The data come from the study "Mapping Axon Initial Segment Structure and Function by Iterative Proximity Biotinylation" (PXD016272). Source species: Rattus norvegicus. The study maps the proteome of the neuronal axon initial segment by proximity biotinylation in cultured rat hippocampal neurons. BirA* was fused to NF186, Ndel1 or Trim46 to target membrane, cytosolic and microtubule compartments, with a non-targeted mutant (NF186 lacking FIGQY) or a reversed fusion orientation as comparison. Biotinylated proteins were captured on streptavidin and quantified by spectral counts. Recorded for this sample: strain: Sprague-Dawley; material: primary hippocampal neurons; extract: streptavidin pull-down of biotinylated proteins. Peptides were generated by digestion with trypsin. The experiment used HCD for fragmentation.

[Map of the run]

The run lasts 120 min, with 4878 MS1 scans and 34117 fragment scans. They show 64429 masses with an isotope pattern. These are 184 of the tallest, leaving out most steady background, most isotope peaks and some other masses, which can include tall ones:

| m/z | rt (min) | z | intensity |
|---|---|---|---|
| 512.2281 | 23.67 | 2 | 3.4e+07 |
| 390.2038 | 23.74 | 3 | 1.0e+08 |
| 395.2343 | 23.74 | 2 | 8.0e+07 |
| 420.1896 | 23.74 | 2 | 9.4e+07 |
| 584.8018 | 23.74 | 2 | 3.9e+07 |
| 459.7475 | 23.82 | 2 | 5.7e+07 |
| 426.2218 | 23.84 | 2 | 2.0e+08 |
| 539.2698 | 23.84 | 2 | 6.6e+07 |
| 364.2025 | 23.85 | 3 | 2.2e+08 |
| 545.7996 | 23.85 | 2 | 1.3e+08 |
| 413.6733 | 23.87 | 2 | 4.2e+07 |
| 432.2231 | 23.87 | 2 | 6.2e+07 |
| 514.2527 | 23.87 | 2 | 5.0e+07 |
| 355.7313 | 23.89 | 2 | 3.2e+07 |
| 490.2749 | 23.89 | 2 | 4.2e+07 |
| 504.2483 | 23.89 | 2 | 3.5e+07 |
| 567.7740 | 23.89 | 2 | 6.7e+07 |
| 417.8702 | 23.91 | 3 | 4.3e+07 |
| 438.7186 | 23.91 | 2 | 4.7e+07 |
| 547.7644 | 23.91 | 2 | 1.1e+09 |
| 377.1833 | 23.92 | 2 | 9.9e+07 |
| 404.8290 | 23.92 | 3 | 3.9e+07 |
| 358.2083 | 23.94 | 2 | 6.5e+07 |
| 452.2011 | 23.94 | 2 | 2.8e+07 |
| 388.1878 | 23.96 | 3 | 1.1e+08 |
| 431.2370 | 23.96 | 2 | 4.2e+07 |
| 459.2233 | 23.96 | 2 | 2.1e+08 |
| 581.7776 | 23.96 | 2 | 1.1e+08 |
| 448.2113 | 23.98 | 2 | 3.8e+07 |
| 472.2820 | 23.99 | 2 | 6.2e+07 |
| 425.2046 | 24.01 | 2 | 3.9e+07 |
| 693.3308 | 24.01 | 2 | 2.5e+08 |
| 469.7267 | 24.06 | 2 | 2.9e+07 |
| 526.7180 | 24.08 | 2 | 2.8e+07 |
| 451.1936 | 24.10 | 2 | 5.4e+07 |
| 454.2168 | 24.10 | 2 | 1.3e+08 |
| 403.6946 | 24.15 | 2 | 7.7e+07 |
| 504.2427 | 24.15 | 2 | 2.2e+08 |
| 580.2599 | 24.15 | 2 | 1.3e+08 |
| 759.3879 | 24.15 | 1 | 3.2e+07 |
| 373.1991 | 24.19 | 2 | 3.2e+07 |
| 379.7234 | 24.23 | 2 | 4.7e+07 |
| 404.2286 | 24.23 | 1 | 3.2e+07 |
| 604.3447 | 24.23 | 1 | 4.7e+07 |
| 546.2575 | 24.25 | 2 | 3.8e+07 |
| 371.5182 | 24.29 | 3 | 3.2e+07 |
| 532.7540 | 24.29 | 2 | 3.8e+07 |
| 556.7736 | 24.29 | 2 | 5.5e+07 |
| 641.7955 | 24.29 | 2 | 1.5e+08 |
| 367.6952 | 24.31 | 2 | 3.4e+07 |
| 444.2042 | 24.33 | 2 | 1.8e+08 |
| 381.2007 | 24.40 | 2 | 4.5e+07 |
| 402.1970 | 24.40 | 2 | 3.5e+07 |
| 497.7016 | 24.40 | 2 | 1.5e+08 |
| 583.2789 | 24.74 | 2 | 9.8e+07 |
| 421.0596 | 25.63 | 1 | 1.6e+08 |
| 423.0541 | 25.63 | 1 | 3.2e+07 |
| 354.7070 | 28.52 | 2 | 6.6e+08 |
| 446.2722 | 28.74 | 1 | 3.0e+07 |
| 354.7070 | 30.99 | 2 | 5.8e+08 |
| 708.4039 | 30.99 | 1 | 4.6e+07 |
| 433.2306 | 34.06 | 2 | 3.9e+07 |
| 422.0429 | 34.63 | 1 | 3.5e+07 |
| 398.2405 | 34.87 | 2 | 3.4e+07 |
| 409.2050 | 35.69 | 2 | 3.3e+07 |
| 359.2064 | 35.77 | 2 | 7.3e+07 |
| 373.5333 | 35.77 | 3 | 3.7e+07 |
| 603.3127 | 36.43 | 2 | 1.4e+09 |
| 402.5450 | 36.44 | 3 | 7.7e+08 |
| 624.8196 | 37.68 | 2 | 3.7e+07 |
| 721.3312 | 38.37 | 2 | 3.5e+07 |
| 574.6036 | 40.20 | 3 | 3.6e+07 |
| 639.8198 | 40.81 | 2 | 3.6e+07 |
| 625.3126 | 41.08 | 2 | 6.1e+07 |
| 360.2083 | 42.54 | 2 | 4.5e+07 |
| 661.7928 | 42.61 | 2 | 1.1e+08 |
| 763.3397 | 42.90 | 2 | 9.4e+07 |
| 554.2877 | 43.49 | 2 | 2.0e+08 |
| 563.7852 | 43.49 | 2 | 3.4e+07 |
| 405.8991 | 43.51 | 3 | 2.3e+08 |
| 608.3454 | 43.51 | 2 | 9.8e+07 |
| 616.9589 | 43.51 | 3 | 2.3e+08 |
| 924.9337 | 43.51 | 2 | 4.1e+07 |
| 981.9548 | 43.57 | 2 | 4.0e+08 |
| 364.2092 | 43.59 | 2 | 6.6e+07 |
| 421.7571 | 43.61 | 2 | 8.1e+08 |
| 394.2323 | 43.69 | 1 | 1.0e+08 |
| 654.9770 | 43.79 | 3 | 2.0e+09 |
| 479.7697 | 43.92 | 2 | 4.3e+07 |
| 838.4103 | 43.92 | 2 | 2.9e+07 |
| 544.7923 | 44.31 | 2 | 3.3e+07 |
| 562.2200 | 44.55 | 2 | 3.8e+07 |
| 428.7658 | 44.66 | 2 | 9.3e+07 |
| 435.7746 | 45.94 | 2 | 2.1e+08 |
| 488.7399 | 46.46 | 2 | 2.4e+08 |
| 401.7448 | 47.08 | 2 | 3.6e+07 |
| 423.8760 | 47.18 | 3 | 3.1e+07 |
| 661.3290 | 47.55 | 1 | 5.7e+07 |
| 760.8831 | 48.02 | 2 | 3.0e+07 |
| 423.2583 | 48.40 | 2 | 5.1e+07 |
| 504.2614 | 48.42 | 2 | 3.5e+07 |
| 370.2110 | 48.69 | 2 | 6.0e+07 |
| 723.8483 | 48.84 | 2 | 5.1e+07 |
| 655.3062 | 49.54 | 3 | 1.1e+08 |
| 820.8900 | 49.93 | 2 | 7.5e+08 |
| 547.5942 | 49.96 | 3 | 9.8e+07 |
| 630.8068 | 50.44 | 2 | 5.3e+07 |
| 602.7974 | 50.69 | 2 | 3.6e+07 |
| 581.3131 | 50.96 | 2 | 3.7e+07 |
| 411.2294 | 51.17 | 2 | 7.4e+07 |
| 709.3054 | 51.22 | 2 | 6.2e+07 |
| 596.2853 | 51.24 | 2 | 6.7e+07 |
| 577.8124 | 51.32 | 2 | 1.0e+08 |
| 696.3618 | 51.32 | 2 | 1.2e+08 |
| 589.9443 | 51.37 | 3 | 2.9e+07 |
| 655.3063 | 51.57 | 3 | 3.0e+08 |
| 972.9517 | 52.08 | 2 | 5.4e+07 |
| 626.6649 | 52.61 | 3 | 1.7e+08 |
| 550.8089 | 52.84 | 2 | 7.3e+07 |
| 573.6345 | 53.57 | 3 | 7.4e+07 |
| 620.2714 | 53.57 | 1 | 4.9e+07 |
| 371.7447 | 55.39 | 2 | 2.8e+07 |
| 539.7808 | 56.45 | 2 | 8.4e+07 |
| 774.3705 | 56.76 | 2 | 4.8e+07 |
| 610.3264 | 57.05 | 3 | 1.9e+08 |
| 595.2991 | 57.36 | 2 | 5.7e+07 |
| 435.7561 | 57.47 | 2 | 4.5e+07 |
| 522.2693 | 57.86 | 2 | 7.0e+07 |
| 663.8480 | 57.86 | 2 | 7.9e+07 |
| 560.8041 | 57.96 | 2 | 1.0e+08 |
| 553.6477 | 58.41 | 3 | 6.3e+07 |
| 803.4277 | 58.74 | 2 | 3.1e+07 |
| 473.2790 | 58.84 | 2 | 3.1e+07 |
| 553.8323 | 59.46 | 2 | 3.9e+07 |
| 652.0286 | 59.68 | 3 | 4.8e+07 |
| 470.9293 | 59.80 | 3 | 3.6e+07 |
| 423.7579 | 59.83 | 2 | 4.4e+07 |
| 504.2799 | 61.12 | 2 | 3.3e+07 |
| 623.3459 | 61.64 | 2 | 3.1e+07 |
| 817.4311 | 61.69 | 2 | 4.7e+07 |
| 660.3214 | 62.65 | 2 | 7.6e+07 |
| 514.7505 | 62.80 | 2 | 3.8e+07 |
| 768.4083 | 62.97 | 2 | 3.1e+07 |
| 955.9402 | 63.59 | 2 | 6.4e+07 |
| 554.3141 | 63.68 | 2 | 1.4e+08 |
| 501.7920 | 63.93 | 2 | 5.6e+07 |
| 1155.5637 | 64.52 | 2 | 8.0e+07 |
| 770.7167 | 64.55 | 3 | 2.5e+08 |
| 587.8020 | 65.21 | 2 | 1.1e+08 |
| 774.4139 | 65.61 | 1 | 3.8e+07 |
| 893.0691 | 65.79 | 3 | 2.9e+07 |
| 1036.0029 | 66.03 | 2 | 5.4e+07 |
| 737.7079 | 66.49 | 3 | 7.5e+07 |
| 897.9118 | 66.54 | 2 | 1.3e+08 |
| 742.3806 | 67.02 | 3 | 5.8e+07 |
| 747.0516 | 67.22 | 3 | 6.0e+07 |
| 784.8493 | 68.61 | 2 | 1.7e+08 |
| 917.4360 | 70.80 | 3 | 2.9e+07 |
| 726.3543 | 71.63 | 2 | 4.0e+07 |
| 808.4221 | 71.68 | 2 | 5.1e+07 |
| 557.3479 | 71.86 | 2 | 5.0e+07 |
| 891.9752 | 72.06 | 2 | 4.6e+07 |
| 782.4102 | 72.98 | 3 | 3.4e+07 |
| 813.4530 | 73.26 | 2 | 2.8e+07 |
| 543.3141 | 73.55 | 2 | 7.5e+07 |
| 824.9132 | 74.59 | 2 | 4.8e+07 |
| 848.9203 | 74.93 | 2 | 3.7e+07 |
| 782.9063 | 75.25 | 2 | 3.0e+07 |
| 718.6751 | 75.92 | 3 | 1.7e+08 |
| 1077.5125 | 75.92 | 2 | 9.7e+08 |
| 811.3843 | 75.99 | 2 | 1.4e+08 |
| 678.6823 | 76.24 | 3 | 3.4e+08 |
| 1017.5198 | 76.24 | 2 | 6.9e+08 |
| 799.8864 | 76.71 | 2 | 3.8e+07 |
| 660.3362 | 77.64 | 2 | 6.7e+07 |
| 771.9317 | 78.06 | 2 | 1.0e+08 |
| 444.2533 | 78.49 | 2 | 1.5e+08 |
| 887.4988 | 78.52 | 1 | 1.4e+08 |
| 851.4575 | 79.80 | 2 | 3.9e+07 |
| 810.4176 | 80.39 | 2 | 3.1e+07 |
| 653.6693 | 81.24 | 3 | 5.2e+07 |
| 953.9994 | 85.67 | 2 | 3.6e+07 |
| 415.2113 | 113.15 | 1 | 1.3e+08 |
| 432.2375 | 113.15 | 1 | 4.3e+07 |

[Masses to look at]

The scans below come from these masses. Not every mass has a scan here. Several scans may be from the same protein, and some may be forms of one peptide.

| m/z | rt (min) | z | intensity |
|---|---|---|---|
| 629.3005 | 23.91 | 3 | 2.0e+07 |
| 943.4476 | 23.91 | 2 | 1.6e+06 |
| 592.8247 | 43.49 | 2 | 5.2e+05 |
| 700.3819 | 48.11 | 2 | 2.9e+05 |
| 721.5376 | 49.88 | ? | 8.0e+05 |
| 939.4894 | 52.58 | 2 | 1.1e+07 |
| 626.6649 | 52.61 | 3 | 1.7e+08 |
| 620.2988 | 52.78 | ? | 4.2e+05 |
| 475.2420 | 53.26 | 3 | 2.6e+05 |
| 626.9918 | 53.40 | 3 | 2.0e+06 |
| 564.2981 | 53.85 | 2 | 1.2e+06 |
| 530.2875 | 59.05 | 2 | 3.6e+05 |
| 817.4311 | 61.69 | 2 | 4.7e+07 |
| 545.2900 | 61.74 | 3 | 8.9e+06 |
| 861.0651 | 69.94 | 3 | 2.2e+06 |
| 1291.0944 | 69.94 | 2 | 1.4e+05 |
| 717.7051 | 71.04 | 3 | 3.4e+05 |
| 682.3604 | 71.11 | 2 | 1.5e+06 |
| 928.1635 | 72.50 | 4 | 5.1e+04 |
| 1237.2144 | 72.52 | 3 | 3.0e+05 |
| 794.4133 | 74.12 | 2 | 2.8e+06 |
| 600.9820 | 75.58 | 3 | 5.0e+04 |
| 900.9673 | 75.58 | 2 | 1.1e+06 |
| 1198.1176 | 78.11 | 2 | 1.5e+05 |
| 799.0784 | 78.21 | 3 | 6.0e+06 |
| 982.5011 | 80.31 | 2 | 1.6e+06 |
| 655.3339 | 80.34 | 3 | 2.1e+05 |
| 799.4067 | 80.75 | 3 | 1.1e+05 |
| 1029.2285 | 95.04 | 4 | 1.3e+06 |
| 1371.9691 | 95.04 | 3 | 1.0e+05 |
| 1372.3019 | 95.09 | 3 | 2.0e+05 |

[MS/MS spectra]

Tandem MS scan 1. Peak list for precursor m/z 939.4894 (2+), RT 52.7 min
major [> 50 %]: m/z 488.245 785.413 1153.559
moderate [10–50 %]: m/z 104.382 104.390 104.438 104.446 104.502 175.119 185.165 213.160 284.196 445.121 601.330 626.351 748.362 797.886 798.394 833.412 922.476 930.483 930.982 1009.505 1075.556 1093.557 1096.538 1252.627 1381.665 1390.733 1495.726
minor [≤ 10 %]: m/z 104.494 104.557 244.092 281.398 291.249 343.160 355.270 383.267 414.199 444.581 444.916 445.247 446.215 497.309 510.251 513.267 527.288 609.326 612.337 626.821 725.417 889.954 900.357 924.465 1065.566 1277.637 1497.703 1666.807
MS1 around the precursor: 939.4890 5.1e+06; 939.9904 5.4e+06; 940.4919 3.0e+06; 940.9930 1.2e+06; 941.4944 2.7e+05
Peptide matches:
#1 VIAVNEVGSSHPSLPSER (almost certain)
What each peak is: 175.119 = y1, 185.165 = a2, 213.160 = b2, 244.092 = int. NE, 284.196 = b3, 343.160 = int. VNE, 355.270 = a4, 383.267 = b4, 414.199 = int. AVNE, 488.245 = y4, 497.309 = b5, 601.330 = y5, 609.326 = b6-17, 626.351 = b6, 626.821 = y12^2, 725.417 = b7, 748.362 = y14^2, 785.413 = y7, 797.886 = y15^2, 798.394 = y15^2 isotope, 833.412 = y16^2, 889.954 = y17^2, 922.476 = y8, 930.483 = precursor-18^2, 930.982 = precursor-17^2, 1009.505 = y9, 1065.566 = a11, 1075.556 = b11-18, 1093.557 = b11, 1096.538 = y10, 1153.559 = y11, 1252.627 = y12, 1277.637 = b13, 1381.665 = y13, 1390.733 = b14, 1495.726 = y14

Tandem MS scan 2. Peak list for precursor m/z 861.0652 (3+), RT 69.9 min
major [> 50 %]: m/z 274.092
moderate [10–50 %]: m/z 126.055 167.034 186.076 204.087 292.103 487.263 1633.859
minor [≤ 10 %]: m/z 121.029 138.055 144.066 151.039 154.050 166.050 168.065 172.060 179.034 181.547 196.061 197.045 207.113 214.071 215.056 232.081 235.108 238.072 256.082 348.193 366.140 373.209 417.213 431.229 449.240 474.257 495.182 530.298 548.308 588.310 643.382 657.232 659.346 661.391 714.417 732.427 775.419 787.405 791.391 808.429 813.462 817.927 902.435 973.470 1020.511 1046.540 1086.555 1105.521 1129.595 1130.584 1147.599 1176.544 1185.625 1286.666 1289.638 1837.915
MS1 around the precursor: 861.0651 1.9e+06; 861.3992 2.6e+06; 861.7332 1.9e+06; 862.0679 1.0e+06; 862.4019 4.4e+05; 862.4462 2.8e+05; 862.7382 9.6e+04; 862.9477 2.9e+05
Peptide matches:
#1 AYLTVLADQATPTNR with O-linked sugar of composition HexNAc1Hex1NeuAc2 (+947.323 Da); the site is not settled (highly likely)
What each peak is: 138.055 = ox HexNAc fragment, 144.066 = ox HexNAc fragment, 168.065 = ox HexNAc-2H2O, 186.076 = ox HexNAc-H2O, 204.087 = ox HexNAc, 207.113 = a2, 235.108 = b2, 274.092 = ox NeuAc-H2O, 292.103 = ox NeuAc, 348.193 = b3, 366.140 = ox HexHexNAc, 431.229 = b4-18, 449.240 = b4, 487.263 = y4, 530.298 = b5-18, 548.308 = b5, 588.310 = y5, 643.382 = b6-18, 657.232 = ox HexHexNAcNeuAc, 659.346 = y6, 661.391 = b6, 714.417 = b7-18, 732.427 = b7, 787.405 = y7, 902.435 = y8, 973.470 = y9, 1086.555 = y10, 1129.595 = b11-18, 1130.584 = b11-17, 1147.599 = b11, 1185.625 = y11, 1286.666 = y12, 1633.859 = Y0

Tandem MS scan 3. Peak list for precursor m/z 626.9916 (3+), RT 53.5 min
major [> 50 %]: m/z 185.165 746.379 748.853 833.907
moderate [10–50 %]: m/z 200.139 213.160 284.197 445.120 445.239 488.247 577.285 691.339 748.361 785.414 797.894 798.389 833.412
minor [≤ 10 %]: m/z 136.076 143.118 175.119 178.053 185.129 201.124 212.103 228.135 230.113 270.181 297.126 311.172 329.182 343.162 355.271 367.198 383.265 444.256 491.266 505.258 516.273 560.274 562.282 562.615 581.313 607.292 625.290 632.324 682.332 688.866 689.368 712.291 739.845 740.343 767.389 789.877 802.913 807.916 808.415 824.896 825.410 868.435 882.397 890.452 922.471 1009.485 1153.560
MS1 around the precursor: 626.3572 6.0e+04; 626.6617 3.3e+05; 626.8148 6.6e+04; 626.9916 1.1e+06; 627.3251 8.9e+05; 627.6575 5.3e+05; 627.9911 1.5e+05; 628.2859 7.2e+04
Compared with scan 1, this peptide measures about 0.99 Da heavier. Recurring here: that scan's b2, b3, b4, y1, y4, y7, y8 and y11. Moved by the same mass, divided by the ion's charge: that scan's y14^2 to 748.853, y15^2 to 798.389, y16^2 to 833.907, y17^2 to 890.452.
Peptide matches:
#1 VIAVN(deam)EVGSSHPSLPSER (almost certain)
What each peak is: 175.119 = y1, 185.129 = int. IA, 185.165 = a2, 201.124 = int. SL, 213.160 = b2, 284.197 = b3, 355.271 = a4, 383.265 = b4, 488.247 = y4, 505.258 = y9^2, 577.285 = y11^2, 682.332 = y13-18^2, 691.339 = y13^2, 739.845 = y14-18^2, 740.343 = y14-17^2, 748.853 = y14^2, 785.414 = y7, 789.877 = y15-17^2, 798.389 = y15^2, 824.896 = y16-18^2, 833.907 = y16^2, 890.452 = y17^2, 922.471 = y8, 1153.560 = y11

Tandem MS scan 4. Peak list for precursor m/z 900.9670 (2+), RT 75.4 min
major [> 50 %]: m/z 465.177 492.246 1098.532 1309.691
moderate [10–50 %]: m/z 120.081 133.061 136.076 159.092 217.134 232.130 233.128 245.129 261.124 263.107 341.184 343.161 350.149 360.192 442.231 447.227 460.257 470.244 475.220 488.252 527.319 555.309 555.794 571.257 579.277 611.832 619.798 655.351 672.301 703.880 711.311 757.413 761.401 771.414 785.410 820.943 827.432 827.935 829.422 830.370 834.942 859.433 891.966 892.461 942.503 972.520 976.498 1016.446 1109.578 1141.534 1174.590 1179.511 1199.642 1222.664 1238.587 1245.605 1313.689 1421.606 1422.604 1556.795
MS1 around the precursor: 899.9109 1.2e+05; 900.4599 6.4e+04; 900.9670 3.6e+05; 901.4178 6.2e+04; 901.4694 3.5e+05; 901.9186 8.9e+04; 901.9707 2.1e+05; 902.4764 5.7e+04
Peptide matches:
#1 FPGSVNSAVLHLSPYVN (almost certain)
What each peak is: 120.081 = imm(F), 133.061 = y1, 136.076 = imm(Y), 217.134 = a2, 232.130 = y2, 233.128 = int. PY-28, 245.129 = b2, 261.124 = int. PY, 341.184 = int. PGSV, 360.192 = int. PYV, 447.227 = int. SPYV, 460.257 = a5, 470.244 = b5-18, 475.220 = y4-17, 488.252 = b5, 492.246 = y4, 579.277 = y5, 611.832 = b12^2, 655.351 = b13^2, 672.301 = b7-17, 703.880 = b14^2, 785.410 = b15^2, 827.432 = y16^2, 827.935 = y16^2 isotope, 829.422 = y7, 834.942 = b16^2, 859.433 = b9, 891.966 = precursor-18^2, 892.461 = precursor-17^2, 942.503 = y8, 972.520 = b10, 1109.578 = b11, 1199.642 = y11, 1222.664 = b12, 1309.691 = b13, 1313.689 = y12, 1556.795 = y15

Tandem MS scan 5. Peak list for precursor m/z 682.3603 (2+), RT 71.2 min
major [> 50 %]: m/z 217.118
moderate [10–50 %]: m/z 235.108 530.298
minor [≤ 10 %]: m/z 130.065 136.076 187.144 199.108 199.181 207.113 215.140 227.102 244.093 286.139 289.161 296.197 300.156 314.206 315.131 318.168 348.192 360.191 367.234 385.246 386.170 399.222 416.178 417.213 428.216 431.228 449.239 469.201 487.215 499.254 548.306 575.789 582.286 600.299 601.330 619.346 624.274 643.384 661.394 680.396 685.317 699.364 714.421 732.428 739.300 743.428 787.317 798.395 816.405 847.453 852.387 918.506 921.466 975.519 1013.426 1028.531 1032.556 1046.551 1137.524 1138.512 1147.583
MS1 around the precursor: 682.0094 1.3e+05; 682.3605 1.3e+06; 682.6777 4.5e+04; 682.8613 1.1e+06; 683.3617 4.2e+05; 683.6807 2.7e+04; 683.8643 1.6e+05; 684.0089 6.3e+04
Peptide matches:
#1 AYLTVLADQATPT (almost certain)
What each peak is: 136.076 = imm(Y), 187.144 = int. LT-28, 199.108 = y2-18, 207.113 = a2, 215.140 = int. LT, 217.118 = y2, 235.108 = b2, 244.093 = int. DQ, 296.197 = int. LTV-18, 300.156 = y3-18, 314.206 = int. LTV, 315.131 = int. ADQ, 318.168 = y3, 348.192 = b3, 385.246 = int. TVLA, 386.170 = int. ADQA, 399.222 = int. VLAD, 416.178 = int. DQAT, 428.216 = int. LADQ, 431.228 = b4-18, 449.239 = b4, 499.254 = y5-18, 530.298 = b5-18, 548.306 = b5, 643.384 = b6-18, 661.394 = b6, 685.317 = y7-18, 714.421 = b7-18, 732.428 = b7, 798.395 = y8-18, 816.405 = y8, 847.453 = b8, 975.519 = b9, 1028.531 = b10-18, 1046.551 = b10, 1147.583 = b11

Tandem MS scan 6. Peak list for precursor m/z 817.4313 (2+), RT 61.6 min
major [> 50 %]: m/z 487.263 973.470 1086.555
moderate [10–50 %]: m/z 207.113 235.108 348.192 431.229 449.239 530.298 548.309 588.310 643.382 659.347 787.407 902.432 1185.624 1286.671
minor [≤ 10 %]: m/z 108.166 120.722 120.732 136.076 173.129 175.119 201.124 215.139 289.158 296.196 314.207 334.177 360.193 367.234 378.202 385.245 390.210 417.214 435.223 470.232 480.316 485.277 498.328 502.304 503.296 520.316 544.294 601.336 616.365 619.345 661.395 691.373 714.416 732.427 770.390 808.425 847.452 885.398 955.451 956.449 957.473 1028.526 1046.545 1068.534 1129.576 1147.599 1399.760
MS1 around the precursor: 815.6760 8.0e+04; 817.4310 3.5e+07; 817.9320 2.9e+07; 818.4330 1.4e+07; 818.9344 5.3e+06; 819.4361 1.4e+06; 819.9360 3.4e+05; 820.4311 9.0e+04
Compared with scan 5, this peptide measures about 270.14 Da heavier. The peaks in common include scan 5's b3, b4, b5, b6, b7, b8, b10 and b11. Shifted by that mass: scan 5's y2 to 487.263 (y4 here), y3 to 588.310 (y5 here), y8 to 1086.555 (y10 here).
Peptide matches:
#1 AYLTVLADQATPTNR (almost certain)
What each peak is: 136.076 = imm(Y), 173.129 = int. TV-28, 175.119 = y1, 201.124 = int. TV, 207.113 = a2, 215.139 = int. LT, 235.108 = b2, 289.158 = y2, 296.196 = int. LTV-18, 314.207 = int. LTV, 348.192 = b3, 360.193 = int. YLT-18, 378.202 = int. YLT, 385.245 = int. TVLA, 390.210 = y3, 431.229 = b4-18, 449.239 = b4, 470.232 = y4-17, 487.263 = y4, 520.316 = a5, 530.298 = b5-18, 548.309 = b5, 588.310 = y5, 643.382 = b6-18, 659.347 = y6, 661.395 = b6, 691.373 = y13-18^2, 714.416 = b7-18, 732.427 = b7, 787.407 = y7, 808.425 = precursor-18^2, 847.452 = b8, 885.398 = y8-17, 902.432 = y8, 955.451 = y9-18, 956.449 = y9-17, 973.470 = y9, 1046.545 = b10, 1068.534 = y10-18, 1086.555 = y10, 1147.599 = b11, 1185.624 = y11, 1286.671 = y12, 1399.760 = y13

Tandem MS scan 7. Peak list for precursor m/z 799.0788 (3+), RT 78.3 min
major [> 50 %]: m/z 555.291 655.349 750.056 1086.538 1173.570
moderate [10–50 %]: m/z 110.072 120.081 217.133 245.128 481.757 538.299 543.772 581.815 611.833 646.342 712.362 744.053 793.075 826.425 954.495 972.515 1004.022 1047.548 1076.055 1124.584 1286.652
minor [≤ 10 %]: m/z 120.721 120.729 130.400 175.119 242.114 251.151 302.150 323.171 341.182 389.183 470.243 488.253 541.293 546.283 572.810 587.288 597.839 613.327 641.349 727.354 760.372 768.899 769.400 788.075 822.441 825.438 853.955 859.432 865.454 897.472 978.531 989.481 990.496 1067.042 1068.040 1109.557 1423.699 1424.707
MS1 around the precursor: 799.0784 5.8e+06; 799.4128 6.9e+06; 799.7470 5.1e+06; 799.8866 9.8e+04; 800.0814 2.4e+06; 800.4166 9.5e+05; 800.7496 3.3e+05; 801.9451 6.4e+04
Compared with scan 4, this peptide measures about 594.30 Da heavier. Recurring here: scan 4's b2, b5, b9, b10, b12^2 and b13^2. Shifted by that mass: scan 4's y1 to 727.354 (y5 here), y2 to 826.425 (y6 here), y4 to 1086.538 (y8 here), y5 to 1173.570 (y9 here), y7 to 1423.699 (y11 here).
Peptide matches:
#1 FPGSVNSAVLHLSPYVNYQFR (almost certain)
What each peak is: 110.072 = imm(H), 120.081 = imm(F), 175.119 = y1, 217.133 = a2, 242.114 = int. PGS, 245.128 = b2, 251.151 = int. LH, 302.150 = b3, 341.182 = int. PGSV, 389.183 = b4, 470.243 = b5-18, 488.253 = b5, 543.772 = y8^2, 546.283 = b11-18^2, 555.291 = b11^2, 587.288 = y9^2, 611.833 = b12^2, 646.342 = b13-18^2, 655.349 = b13^2, 712.362 = y11^2, 727.354 = y5, 750.056 = y20^3, 768.899 = y12^2, 769.400 = y12^2 isotope, 793.075 = precursor-18^3, 826.425 = y6, 853.955 = y14^2, 859.432 = b9, 897.472 = y15^2, 954.495 = y16^2, 972.515 = b10, 989.481 = y7, 1004.022 = y17^2, 1047.548 = y18^2, 1067.042 = y19-18^2, 1076.055 = y19^2, 1086.538 = y8, 1124.584 = y20^2, 1173.570 = y9, 1286.652 = y10, 1423.699 = y11, 1424.707 = y11 isotope

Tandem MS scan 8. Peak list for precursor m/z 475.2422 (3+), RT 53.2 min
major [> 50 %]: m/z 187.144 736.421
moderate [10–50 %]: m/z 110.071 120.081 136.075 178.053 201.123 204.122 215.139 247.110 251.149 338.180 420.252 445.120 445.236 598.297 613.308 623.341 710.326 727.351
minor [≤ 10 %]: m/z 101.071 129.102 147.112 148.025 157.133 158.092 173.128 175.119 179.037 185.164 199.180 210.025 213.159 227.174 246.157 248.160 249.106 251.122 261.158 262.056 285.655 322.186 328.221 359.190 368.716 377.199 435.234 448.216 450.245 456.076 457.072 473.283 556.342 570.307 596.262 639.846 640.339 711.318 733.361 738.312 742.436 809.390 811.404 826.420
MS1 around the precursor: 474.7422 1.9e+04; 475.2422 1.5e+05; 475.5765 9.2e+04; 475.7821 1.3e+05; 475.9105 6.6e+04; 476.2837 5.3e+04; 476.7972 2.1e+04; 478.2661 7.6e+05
Against scan 7, this peptide measures about 971.51 Da lighter. The peaks in common include scan 7's y1, y5 and y6.
Peptide matches:
#1 HLSPYVNYQFR (almost certain)
What each peak is: 101.071 = imm(Q), 110.071 = imm(H), 120.081 = imm(F), 136.075 = imm(Y), 158.092 = y1-17, 175.119 = y1, 251.149 = b2, 322.186 = y2, 338.180 = b3, 435.234 = b4, 450.245 = y3, 598.297 = b5, 613.308 = y4, 710.326 = y5-17, 727.351 = y5, 809.390 = y6-17, 811.404 = b7, 826.420 = y6

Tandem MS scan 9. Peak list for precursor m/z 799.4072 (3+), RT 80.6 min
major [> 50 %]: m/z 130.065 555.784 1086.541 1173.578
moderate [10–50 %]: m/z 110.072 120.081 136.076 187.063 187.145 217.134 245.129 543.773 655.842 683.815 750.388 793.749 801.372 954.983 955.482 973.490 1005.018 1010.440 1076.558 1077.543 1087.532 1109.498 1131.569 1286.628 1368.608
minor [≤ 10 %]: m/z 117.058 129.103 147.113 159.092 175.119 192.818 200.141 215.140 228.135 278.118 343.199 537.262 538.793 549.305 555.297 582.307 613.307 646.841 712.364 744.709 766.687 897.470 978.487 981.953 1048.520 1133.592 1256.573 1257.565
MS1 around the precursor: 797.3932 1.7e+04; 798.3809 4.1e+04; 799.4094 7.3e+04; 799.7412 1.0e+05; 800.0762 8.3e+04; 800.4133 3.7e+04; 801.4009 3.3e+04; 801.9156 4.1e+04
Relative to scan 7, the neutral mass is about 0.99 Da heavier. The peaks in common include that scan's b2, y1, y8, y8^2, y9, y11^2 and y15^2. Shifted by that mass, divided by the ion's charge: that scan's b10 to 973.490, b11^2 to 555.784, b13^2 to 655.842, y16^2 to 954.983, y19^2 to 1076.558.
Peptide matches:
#1 FPGSVN(deam)SAVLHLSPYVNYQFR (highly likely)
What each peak is: 110.072 = imm(H), 120.081 = imm(F), 136.076 = imm(Y), 175.119 = y1, 217.134 = a2, 245.129 = b2, 543.773 = y8^2, 555.784 = b11^2, 613.307 = y4, 646.841 = b13-18^2, 655.842 = b13^2, 712.364 = y11^2, 750.388 = y20^3, 897.470 = y15^2, 954.983 = y16^2, 955.482 = b10-18, 973.490 = b10, 1076.558 = y19^2, 1086.541 = y8, 1173.578 = y9

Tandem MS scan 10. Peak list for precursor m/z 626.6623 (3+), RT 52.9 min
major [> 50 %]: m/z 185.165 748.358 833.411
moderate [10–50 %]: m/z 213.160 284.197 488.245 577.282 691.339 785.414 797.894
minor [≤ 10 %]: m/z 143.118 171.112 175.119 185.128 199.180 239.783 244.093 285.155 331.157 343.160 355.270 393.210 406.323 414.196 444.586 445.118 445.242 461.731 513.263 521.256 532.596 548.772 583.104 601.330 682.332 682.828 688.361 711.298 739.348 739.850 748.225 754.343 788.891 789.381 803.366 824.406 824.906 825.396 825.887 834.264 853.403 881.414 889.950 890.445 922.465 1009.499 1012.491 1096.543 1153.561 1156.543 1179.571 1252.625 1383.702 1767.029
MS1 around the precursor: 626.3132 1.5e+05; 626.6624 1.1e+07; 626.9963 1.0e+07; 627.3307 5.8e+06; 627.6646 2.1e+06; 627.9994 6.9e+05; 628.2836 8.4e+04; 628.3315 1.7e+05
Same neutral mass as scan 1, in a different charge state and at about the same time. Shared peaks include that scan's y9, y10, y11, y12, y14^2, y15^2, y16^2 and y17^2.
Peptide matches:
#1 VIAVNEVGSSHPSLPSER (almost certain)
What each peak is: 143.118 = int. AV-28, 171.112 = int. AV, 175.119 = y1, 185.128 = int. IA, 185.165 = a2, 213.160 = b2, 244.093 = int. NE, 284.197 = b3, 285.155 = int. AVN, 343.160 = int. VNE, 393.210 = y7^2, 414.196 = int. AVNE, 488.245 = y4, 548.772 = y10^2, 577.282 = y11^2, 601.330 = y5, 682.332 = y13-18^2, 682.828 = y13-17^2, 688.361 = y6, 691.339 = y13^2, 739.348 = y14-18^2, 739.850 = y14-17^2, 748.358 = y14^2, 785.414 = y7, 788.891 = y15-18^2, 789.381 = y15-17^2, 797.894 = y15^2, 824.406 = y16-18^2, 824.906 = y16-17^2, 833.411 = y16^2, 889.950 = y17^2, 890.445 = y17^2 isotope, 922.465 = y8, 1009.499 = y9, 1096.543 = y10, 1153.561 = y11, 1252.625 = y12

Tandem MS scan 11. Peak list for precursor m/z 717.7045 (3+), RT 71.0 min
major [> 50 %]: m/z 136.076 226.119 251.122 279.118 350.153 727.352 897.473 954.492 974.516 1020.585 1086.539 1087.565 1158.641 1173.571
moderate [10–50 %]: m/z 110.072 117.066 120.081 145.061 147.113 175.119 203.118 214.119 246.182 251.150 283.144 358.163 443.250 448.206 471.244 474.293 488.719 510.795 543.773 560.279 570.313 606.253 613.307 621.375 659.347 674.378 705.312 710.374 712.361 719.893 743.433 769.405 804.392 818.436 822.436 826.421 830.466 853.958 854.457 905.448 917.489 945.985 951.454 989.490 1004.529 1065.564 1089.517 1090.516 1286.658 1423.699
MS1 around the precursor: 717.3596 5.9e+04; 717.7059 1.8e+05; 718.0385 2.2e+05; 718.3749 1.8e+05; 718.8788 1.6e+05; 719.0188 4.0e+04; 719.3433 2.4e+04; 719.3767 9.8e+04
Relative to scan 7, the neutral mass is about 244.12 Da lighter. The peaks in common include scan 7's y8, y8^2, y9, y10, y11^2, y14^2, y15^2 and y16^2. Moved by the same mass: that scan's b4 to 145.061 (b2 here).
Peptide matches:
#1 GSVNSAVLHLSPYVNYQFR (almost certain)
What each peak is: 110.072 = imm(H), 117.066 = a2, 120.081 = imm(F), 136.076 = imm(Y), 145.061 = b2, 175.119 = y1, 214.119 = int. VN, 226.119 = b3-18, 251.150 = int. LH, 543.773 = y8^2, 613.307 = y4, 712.361 = y11^2, 727.352 = y5, 818.436 = y13^2, 826.421 = y6, 853.958 = y14^2, 854.457 = y14^2 isotope, 897.473 = y15^2, 945.985 = y16-17^2, 954.492 = y16^2, 989.490 = y7, 1065.564 = b11, 1086.539 = y8, 1173.571 = y9, 1286.658 = y10

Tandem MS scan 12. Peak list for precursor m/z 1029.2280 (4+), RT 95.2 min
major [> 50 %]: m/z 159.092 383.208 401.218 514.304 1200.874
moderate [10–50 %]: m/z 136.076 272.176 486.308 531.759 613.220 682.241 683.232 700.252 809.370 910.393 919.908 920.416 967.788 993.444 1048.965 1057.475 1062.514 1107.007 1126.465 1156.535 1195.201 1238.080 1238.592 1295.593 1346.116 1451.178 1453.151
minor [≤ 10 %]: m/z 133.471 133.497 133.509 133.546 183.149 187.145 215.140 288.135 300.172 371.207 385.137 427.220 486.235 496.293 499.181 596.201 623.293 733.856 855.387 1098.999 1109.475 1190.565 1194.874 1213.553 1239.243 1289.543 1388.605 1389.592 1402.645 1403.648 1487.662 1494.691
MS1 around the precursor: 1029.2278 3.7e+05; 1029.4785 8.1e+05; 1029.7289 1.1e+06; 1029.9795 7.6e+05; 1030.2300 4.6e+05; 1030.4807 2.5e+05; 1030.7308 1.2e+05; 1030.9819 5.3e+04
Peptide matches:
#1 LTWIPGDDNNSPITDYVVQFEEDQFQPGVWHDHSK (almost certain)
What each peak is: 136.076 = imm(Y), 159.092 = imm(W), 187.145 = a2, 215.140 = b2, 272.176 = int. WI-28, 288.135 = int. TW, 300.172 = int. WI, 371.207 = y3, 383.208 = b3-18, 385.137 = int. PGDD, 401.218 = b3, 427.220 = int. PITD, 486.235 = y4, 486.308 = a4, 496.293 = b4-18, 499.181 = int. PGDDN, 514.304 = b4, 531.759 = y9^2, 613.220 = int. PGDDNN, 623.293 = y5, 809.370 = y6, 855.387 = y14^2, 919.908 = y15^2, 920.416 = y15^2 isotope, 967.788 = y24^3, 993.444 = y16^2, 1048.965 = y17-17^2, 1057.475 = y17^2, 1062.514 = y9, 1107.007 = y18^2, 1109.475 = b10-17, 1156.535 = y19^2, 1190.565 = y10, 1200.874 = y31^3, 1213.553 = b11, 1238.080 = y20^2, 1238.592 = y20^2 isotope, 1295.593 = y21^2, 1346.116 = y22^2, 1402.645 = y23^2, 1451.178 = y24^2, 1494.691 = y25^2

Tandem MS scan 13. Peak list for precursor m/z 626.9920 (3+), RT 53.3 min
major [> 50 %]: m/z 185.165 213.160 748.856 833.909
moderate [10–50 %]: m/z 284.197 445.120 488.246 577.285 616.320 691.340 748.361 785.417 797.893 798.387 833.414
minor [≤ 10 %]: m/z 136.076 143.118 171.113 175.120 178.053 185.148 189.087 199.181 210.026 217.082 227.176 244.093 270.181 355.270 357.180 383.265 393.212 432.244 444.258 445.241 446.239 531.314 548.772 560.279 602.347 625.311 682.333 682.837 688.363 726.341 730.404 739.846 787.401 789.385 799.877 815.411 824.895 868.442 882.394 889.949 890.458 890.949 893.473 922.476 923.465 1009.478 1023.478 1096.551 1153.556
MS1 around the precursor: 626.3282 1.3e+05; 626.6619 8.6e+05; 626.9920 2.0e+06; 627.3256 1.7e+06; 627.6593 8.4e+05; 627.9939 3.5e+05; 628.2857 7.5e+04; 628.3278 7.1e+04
The same precursor as scan 3 and at about the same time. The peaks in common include scan 3's y8, y11, y11^2, y13^2, y14^2, y15^2, y16^2 and y17^2.
Peptide matches:
#1 VIAVN(deam)EVGSSHPSLPSER (highly likely)
What each peak is: 143.118 = int. AV-28, 171.113 = int. AV, 175.120 = y1, 185.165 = a2, 189.087 = int. SE-28, 213.160 = b2, 217.082 = int. SE, 284.197 = b3, 355.270 = a4, 383.265 = b4, 393.212 = y7^2, 488.246 = y4, 548.772 = y10^2, 577.285 = y11^2, 682.333 = y13-18^2, 688.363 = y6, 691.340 = y13^2, 739.846 = y14-18^2, 748.856 = y14^2, 785.417 = y7, 789.385 = y15-18^2, 798.387 = y15^2, 824.895 = y16-18^2, 833.909 = y16^2, 890.458 = y17^2, 922.476 = y8, 1096.551 = y10, 1153.556 = y11

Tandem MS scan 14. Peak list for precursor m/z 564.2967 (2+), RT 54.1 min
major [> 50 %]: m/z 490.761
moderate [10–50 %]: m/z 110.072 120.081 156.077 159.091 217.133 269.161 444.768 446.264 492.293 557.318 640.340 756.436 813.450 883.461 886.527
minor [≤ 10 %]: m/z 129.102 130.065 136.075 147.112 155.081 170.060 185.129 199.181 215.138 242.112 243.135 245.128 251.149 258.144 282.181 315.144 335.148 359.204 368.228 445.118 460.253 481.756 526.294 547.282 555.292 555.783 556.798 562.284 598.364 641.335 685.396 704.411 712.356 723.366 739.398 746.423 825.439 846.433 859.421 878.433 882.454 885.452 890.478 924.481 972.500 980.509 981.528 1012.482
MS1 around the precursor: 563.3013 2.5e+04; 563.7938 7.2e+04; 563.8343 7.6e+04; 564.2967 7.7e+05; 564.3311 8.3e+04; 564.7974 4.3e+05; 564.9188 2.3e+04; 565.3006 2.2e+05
Against scan 4, this peptide measures about 673.34 Da lighter. The peaks in common include that scan's b2, b9 and b10. Moved by the same mass: that scan's y7 to 156.077 (y1 here), y8 to 269.161 (y2 here), y11 to 526.294 (y5 here), y12 to 640.340 (y6 here), y15 to 883.461 (y9 here).
Peptide matches:
#1 FPGSVNSAVLH (almost certain)
What each peak is: 110.072 = imm(H), 120.081 = imm(F), 155.081 = int. PG, 156.077 = y1, 217.133 = a2, 242.112 = int. PGS, 245.128 = b2, 251.149 = y2-18, 258.144 = int. SAV, 269.161 = y2, 368.228 = y3, 481.756 = y10-18^2, 490.761 = y10^2, 526.294 = y5, 555.292 = precursor-18^2, 555.783 = precursor-17^2, 640.340 = y6, 739.398 = y7, 859.421 = b9, 883.461 = y9, 972.500 = b10, 980.509 = y10

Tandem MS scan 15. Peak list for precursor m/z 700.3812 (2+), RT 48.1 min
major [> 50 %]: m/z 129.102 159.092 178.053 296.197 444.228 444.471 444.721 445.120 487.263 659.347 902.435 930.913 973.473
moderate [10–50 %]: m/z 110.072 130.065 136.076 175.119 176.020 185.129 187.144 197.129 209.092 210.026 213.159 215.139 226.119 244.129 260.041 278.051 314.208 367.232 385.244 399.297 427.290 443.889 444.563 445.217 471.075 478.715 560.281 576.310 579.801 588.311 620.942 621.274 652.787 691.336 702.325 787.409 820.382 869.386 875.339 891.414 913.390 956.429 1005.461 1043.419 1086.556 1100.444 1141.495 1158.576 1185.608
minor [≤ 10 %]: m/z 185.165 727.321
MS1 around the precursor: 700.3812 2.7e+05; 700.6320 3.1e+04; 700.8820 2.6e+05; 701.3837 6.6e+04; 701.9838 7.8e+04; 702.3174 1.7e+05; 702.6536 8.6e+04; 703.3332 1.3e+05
Relative to scan 6, this peptide measures about 234.10 Da lighter. The peaks in common include scan 6's y1, y4, y5, y6, y7, y8, y9 and y10. Moved by the same mass: that scan's b4 to 215.139 (b2 here), b5 to 314.208 (b3 here), b6 to 427.290 (b4 here).
Peptide matches:
#1 LTVLADQATPTNR (almost certain)
What each peak is: 175.119 = y1, 187.144 = a2, 197.129 = b2-18, 215.139 = b2, 296.197 = b3-18, 314.208 = b3, 385.244 = int. TVLA, 399.297 = a4, 427.290 = b4, 487.263 = y4, 588.311 = y5, 659.347 = y6, 787.409 = y7, 902.435 = y8, 973.473 = y9, 1086.556 = y10

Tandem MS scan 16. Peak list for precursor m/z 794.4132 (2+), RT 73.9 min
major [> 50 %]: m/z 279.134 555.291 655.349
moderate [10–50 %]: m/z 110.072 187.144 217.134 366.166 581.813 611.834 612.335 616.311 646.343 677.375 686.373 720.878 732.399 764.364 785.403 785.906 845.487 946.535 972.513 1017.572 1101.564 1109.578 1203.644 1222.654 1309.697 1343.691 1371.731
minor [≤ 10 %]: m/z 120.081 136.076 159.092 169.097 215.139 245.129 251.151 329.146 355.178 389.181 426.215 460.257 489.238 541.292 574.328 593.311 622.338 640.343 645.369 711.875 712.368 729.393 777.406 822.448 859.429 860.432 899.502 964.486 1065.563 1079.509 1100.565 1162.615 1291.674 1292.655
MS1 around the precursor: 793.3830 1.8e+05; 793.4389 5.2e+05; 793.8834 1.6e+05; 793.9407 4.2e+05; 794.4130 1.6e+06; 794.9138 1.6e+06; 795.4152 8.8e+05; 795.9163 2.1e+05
Compared with scan 4, this peptide measures about 213.11 Da lighter. Recurring here: that scan's b2, b9, b10, b11, b12, b12^2, b13 and b13^2. Moved by the same mass: that scan's y4 to 279.134 (y2 here), y5 to 366.166 (y3 here), y7 to 616.311 (y5 here), y8 to 729.393 (y6 here), y12 to 1100.565 (y10 here).
Peptide matches:
#1 FPGSVNSAVLHLSPY (almost certain)
What each peak is: 110.072 = imm(H), 120.081 = imm(F), 136.076 = imm(Y), 217.134 = a2, 245.129 = b2, 251.151 = int. LH, 279.134 = y2, 366.166 = y3, 389.181 = b4, 555.291 = b11^2, 611.834 = b12^2, 612.335 = b12^2 isotope, 616.311 = y5, 646.343 = b13-18^2, 655.349 = b13^2, 711.875 = y14-18^2, 712.368 = y14-17^2, 720.878 = y14^2, 729.393 = y6, 785.403 = precursor-18^2, 785.906 = precursor-17^2, 859.429 = b9, 899.502 = y8, 972.513 = b10, 1100.565 = y10, 1101.564 = y10 isotope, 1109.578 = b11, 1222.654 = b12, 1291.674 = b13-18, 1292.655 = b13-17, 1309.697 = b13, 1343.691 = y13

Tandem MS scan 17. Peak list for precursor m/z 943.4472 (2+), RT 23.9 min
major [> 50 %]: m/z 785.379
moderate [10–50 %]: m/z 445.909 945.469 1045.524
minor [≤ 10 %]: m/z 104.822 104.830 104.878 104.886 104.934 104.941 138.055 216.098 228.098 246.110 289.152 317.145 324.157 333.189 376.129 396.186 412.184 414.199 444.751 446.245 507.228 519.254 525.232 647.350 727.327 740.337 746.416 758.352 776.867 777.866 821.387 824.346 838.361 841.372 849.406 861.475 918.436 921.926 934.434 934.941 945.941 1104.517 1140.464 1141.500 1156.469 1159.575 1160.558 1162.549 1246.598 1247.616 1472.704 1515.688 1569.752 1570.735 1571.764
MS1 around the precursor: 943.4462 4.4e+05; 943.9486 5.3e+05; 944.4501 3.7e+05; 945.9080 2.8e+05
Peptide matches:
#1 TSGAPPESNPSDVKGEGTR (almost certain)
What each peak is: 216.098 = int. SGA, 228.098 = b3-18, 246.110 = b3, 289.152 = a4, 317.145 = b4, 324.157 = int. PPE, 333.189 = y3, 396.186 = b5-18, 414.199 = b5, 519.254 = y5, 525.232 = int. PPESN, 647.350 = y6, 727.327 = b8, 746.416 = y7, 776.867 = y15-17^2, 785.379 = y15^2, 824.346 = b9-17, 841.372 = b9, 849.406 = y17^2, 934.434 = precursor-18^2, 934.941 = precursor-17^2, 1045.524 = y10, 1159.575 = y11, 1246.598 = y12, 1472.704 = y14, 1569.752 = y15

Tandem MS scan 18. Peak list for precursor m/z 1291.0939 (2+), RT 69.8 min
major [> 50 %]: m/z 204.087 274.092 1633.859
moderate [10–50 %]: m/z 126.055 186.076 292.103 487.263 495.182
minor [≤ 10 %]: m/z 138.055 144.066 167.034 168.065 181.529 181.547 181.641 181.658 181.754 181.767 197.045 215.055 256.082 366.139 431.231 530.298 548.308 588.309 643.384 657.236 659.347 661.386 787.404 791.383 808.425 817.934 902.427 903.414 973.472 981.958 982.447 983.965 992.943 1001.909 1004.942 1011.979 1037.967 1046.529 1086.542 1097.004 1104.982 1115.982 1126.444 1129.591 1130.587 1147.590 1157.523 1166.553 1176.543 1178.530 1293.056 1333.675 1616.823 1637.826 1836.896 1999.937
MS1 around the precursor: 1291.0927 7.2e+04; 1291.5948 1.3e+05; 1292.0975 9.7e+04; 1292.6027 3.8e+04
Peptide matches:
#1 AYLTVLADQATPTNR with O-linked sugar of composition HexNAc1Hex1NeuAc2 (+947.323 Da) (unlocalised) (highly likely)
What each peak is: 138.055 = ox HexNAc fragment, 144.066 = ox HexNAc fragment, 168.065 = ox HexNAc-2H2O, 186.076 = ox HexNAc-H2O, 204.087 = ox HexNAc, 274.092 = ox NeuAc-H2O, 292.103 = ox NeuAc, 366.139 = ox HexHexNAc, 431.231 = b4-18, 487.263 = y4, 530.298 = b5-18, 548.308 = b5, 588.309 = y5, 643.384 = b6-18, 657.236 = ox HexHexNAcNeuAc, 659.347 = y6, 661.386 = b6, 787.404 = y7, 902.427 = y8, 973.472 = y9, 1086.542 = y10, 1129.591 = b11-18, 1130.587 = b11-17, 1147.590 = b11, 1633.859 = Y0

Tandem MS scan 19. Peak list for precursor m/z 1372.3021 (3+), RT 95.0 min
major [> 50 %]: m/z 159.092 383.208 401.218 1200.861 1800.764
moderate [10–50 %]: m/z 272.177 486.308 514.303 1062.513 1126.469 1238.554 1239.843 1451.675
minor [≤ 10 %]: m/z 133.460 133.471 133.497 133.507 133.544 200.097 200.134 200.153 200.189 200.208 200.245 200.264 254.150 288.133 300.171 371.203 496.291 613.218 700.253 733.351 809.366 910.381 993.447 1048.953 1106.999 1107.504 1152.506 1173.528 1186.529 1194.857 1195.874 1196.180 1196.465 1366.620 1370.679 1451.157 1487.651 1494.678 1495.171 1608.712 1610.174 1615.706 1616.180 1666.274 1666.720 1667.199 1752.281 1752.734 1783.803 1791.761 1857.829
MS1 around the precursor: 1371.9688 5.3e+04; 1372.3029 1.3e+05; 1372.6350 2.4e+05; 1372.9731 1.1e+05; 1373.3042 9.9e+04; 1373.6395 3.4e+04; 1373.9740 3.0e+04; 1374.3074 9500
Peptide matches:
#1 LTWIPGDDNNSPITDYVVQFEEDQFQPGVWHDHSK picked at isotope +1 (about even)
#2 LTWIPGDDNNSPITDYVVQ(deam)FEEDQFQPGVWHDHSK (about even)
Either deamidation, or the instrument picked a heavier isotope.
What each peak is, taking the likeliest candidate: 159.092 = imm(W), 254.150 = int. PGV, 272.177 = int. WI-28, 288.133 = int. TW, 300.171 = int. WI, 371.203 = y3, 383.208 = b3-18, 401.218 = b3, 486.308 = a4, 496.291 = b4-18, 514.303 = b4, 613.218 = int. PGDDNN, 733.351 = y12^2, 809.366 = y6, 993.447 = y16^2, 1048.953 = y17-17^2, 1062.513 = y9, 1106.999 = y18^2, 1107.504 = y18^2 isotope, 1173.528 = y10-17, 1238.554 = y32^3, 1451.157 = y24^2, 1494.678 = y25^2, 1495.171 = y25^2 isotope, 1608.712 = y27^2, 1666.274 = y28^2, 1752.281 = y30^2, 1791.761 = y31-18^2

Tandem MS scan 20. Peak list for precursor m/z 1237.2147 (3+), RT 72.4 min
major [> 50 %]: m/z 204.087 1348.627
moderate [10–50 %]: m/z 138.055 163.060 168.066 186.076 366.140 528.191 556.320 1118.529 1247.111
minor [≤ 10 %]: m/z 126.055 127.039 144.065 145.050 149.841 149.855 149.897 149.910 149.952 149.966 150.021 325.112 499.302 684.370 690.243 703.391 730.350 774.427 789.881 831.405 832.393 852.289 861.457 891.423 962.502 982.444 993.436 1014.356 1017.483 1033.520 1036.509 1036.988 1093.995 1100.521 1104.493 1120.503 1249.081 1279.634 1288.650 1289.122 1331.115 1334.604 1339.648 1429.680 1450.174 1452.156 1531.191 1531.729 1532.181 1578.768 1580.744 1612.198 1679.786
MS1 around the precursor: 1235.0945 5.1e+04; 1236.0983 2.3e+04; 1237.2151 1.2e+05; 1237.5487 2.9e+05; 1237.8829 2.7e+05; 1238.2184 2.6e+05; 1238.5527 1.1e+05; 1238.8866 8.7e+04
Peptide matches:
#1 KNNMEITWTPMN(HexNAc2Hex5)ATSAFGPNLR (highly likely)
What each peak is: 138.055 = ox HexNAc fragment, 144.065 = ox HexNAc fragment, 168.066 = ox HexNAc-2H2O, 186.076 = ox HexNAc-H2O, 204.087 = ox HexNAc, 366.140 = ox HexHexNAc, 499.302 = y4, 528.191 = ox Hex2HexNAc, 556.320 = y5, 703.391 = y6, 730.350 = b6, 774.427 = y7, 831.405 = b7, 861.457 = y8, 962.502 = y9, 1017.483 = b8, 1100.521 = b9-18, 1118.529 = b9, 1247.111 = Y0^2, 1450.174 = Y2^2

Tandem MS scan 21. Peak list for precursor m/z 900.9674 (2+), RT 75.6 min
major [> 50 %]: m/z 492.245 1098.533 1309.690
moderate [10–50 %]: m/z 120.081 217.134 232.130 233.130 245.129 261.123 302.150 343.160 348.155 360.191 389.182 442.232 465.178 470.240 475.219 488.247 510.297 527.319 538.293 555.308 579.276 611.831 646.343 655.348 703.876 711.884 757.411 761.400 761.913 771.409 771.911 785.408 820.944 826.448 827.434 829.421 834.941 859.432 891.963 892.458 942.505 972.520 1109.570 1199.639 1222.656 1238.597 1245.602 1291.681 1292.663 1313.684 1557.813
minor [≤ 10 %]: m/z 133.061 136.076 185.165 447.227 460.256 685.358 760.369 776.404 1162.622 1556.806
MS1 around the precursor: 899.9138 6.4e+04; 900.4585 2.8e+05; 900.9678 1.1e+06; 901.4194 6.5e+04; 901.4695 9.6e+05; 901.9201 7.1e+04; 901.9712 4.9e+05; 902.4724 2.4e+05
Same precursor as scan 4 and at about the same time. Recurring here: that scan's y4, y5, y7, y8, y11, y12, y15 and y16^2.
Peptide matches:
#1 FPGSVNSAVLHLSPYVN (almost certain)
What each peak is: 120.081 = imm(F), 133.061 = y1, 136.076 = imm(Y), 217.134 = a2, 232.130 = y2, 233.130 = int. PY-28, 245.129 = b2, 261.123 = int. PY, 302.150 = b3, 348.155 = int. SPY, 360.191 = int. PYV, 389.182 = b4, 447.227 = int. SPYV, 460.256 = a5, 470.240 = b5-18, 475.219 = y4-17, 488.247 = b5, 492.245 = y4, 579.276 = y5, 611.831 = b12^2, 646.343 = b13-18^2, 655.348 = b13^2, 703.876 = b14^2, 760.369 = b8, 776.404 = b15-18^2, 785.408 = b15^2, 827.434 = y16^2, 829.421 = y7, 834.941 = b16^2, 859.432 = b9, 891.963 = precursor-18^2, 892.458 = precursor-17^2, 942.505 = y8, 972.520 = b10, 1109.570 = b11, 1199.639 = y11, 1222.656 = b12, 1291.681 = b13-18, 1292.663 = b13-17, 1309.690 = b13, 1313.684 = y12, 1556.806 = y15, 1557.813 = y15 isotope

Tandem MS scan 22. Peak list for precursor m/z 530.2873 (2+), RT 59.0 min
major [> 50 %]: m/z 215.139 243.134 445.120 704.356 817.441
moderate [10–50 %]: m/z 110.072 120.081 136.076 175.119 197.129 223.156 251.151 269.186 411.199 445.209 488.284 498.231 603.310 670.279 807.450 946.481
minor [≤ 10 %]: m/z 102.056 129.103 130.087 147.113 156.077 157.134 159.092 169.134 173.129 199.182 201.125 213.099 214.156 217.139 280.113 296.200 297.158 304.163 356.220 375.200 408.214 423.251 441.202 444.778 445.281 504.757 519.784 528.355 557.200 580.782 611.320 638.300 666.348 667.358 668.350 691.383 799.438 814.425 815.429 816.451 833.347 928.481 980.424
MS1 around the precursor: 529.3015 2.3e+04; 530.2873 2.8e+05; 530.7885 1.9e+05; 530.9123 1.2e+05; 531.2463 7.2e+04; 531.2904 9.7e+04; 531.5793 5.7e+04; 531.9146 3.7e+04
Peptide matches:
#1 LELTDLAER (almost certain)
What each peak is: 102.056 = imm(E), 175.119 = y1, 215.139 = a2, 243.134 = b2, 304.163 = y2, 356.220 = b3, 375.200 = y3, 488.284 = y4, 603.310 = y5, 667.358 = b6-18, 704.356 = y6, 799.438 = y7-18, 817.441 = y7, 928.481 = y8-18, 946.481 = y8

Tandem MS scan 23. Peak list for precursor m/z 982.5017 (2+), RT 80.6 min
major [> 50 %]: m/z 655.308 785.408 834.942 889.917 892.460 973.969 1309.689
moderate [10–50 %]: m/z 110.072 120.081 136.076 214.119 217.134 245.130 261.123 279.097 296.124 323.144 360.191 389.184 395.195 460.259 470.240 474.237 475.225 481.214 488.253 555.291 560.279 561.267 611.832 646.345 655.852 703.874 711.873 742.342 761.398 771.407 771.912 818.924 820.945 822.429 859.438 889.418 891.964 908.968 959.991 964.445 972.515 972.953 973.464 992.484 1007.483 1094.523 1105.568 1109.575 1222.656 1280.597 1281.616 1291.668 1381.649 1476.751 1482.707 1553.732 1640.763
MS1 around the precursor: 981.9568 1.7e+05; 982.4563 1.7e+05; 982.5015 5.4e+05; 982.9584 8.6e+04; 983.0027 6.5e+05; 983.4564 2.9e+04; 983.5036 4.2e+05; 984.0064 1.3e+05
Against scan 21, the neutral mass is about 163.07 Da heavier. The peaks in common include that scan's b10, b11, b12, b12^2, b13, b14^2, b15^2 and b16^2. Shifted by that mass: scan 21's y1 to 296.124 (y2 here), y2 to 395.195 (y3 here), y4 to 655.308 (y5 here), y5 to 742.342 (y6 here), y7 to 992.484 (y8 here).
Peptide matches:
#1 FPGSVNSAVLHLSPYVNY (almost certain)
What each peak is: 110.072 = imm(H), 120.081 = imm(F), 136.076 = imm(Y), 214.119 = int. VN, 217.134 = a2, 245.130 = b2, 261.123 = int. PY, 279.097 = y2-17, 296.124 = y2, 360.191 = int. PYV, 389.184 = b4, 395.195 = y3, 460.259 = a5, 470.240 = b5-18, 474.237 = int. PYVN, 488.253 = b5, 555.291 = b11^2, 611.832 = b12^2, 646.345 = b13-18^2, 655.308 = y5, 703.874 = b14^2, 742.342 = y6, 785.408 = b15^2, 834.942 = b16^2, 859.438 = b9, 891.964 = b17^2, 892.460 = b17^2 isotope, 908.968 = y17^2, 972.515 = b10, 992.484 = y8, 1105.568 = y9, 1109.575 = b11, 1222.656 = b12, 1309.689 = b13, 1476.751 = y13

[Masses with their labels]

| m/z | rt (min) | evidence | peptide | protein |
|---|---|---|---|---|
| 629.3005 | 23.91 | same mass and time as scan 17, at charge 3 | TSGAPPESNPSDVKGEGTR | Nfasc |
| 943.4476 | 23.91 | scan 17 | TSGAPPESNPSDVKGEGTR | Nfasc |
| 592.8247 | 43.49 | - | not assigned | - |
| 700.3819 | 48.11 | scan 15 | LTVLADQATPTNR | Nfasc |
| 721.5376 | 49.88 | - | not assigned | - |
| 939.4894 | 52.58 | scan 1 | VIAVNEVGSSHPSLPSER | Nfasc |
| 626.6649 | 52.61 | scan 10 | VIAVNEVGSSHPSLPSER | Nfasc |
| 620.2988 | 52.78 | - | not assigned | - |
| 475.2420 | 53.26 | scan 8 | HLSPYVNYQFR | Nfasc |
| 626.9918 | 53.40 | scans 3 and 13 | VIAVN(deam)EVGSSHPSLPSER | Nfasc |
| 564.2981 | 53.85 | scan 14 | FPGSVNSAVLH | Nfasc |
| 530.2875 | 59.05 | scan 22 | LELTDLAER | Nfasc |
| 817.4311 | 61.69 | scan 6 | AYLTVLADQATPTNR | Nfasc |
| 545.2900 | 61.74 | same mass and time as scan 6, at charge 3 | AYLTVLADQATPTNR | Nfasc |
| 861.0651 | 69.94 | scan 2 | AYLTVLADQATPTNR, carrying O-linked sugar of composition HexNAc1Hex1NeuAc2 (+947.323 Da) at an undetermined site | Nfasc |
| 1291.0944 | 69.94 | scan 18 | AYLTVLADQATPTNR + O-linked sugar of composition HexNAc1Hex1NeuAc2 (+947.323 Da) (site open) | Nfasc |
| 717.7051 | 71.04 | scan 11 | GSVNSAVLHLSPYVNYQFR | Nfasc |
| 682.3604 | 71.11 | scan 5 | AYLTVLADQATPT | Nfasc |
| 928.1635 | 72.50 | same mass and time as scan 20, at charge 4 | KNNMEITWTPMN(HexNAc2Hex5)ATSAFGPNLR | Nfasc |
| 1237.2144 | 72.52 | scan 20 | KNNMEITWTPMN(HexNAc2Hex5)ATSAFGPNLR | Nfasc |
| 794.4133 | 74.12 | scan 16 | FPGSVNSAVLHLSPY | Nfasc |
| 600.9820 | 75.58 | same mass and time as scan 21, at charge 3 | FPGSVNSAVLHLSPYVN | Nfasc |
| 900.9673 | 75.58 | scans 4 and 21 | FPGSVNSAVLHLSPYVN | Nfasc |
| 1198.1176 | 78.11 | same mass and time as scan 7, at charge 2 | FPGSVNSAVLHLSPYVNYQFR | Nfasc |
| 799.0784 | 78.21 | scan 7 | FPGSVNSAVLHLSPYVNYQFR | Nfasc |
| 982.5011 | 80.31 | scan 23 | FPGSVNSAVLHLSPYVNY | Nfasc |
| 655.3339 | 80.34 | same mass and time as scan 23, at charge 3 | FPGSVNSAVLHLSPYVNY | Nfasc |
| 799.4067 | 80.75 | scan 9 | FPGSVN(deam)SAVLHLSPYVNYQFR | Nfasc |
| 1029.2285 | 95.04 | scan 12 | LTWIPGDDNNSPITDYVVQFEEDQFQPGVWHDHSK | Nfasc |
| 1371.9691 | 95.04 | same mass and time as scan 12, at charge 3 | LTWIPGDDNNSPITDYVVQFEEDQFQPGVWHDHSK | Nfasc |
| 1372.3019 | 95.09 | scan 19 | LTWIPGDDNNSPITDYVVQFEEDQFQPGVWHDHSK picked at isotope +1 (uncertain) | Nfasc |

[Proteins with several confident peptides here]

- Scans 1, 2, 3, 4, 5, 6, 7, 8, 9, 10, 11, 12, 13, 14, 15, 16, 17, 18, 19, 20, 21, 22 and 23: 15 peptides of Neurofascin (Nfasc, P97685). These scans cover residues 605-619, 634-642, 646-719 and 722-762 of its 1240 residues.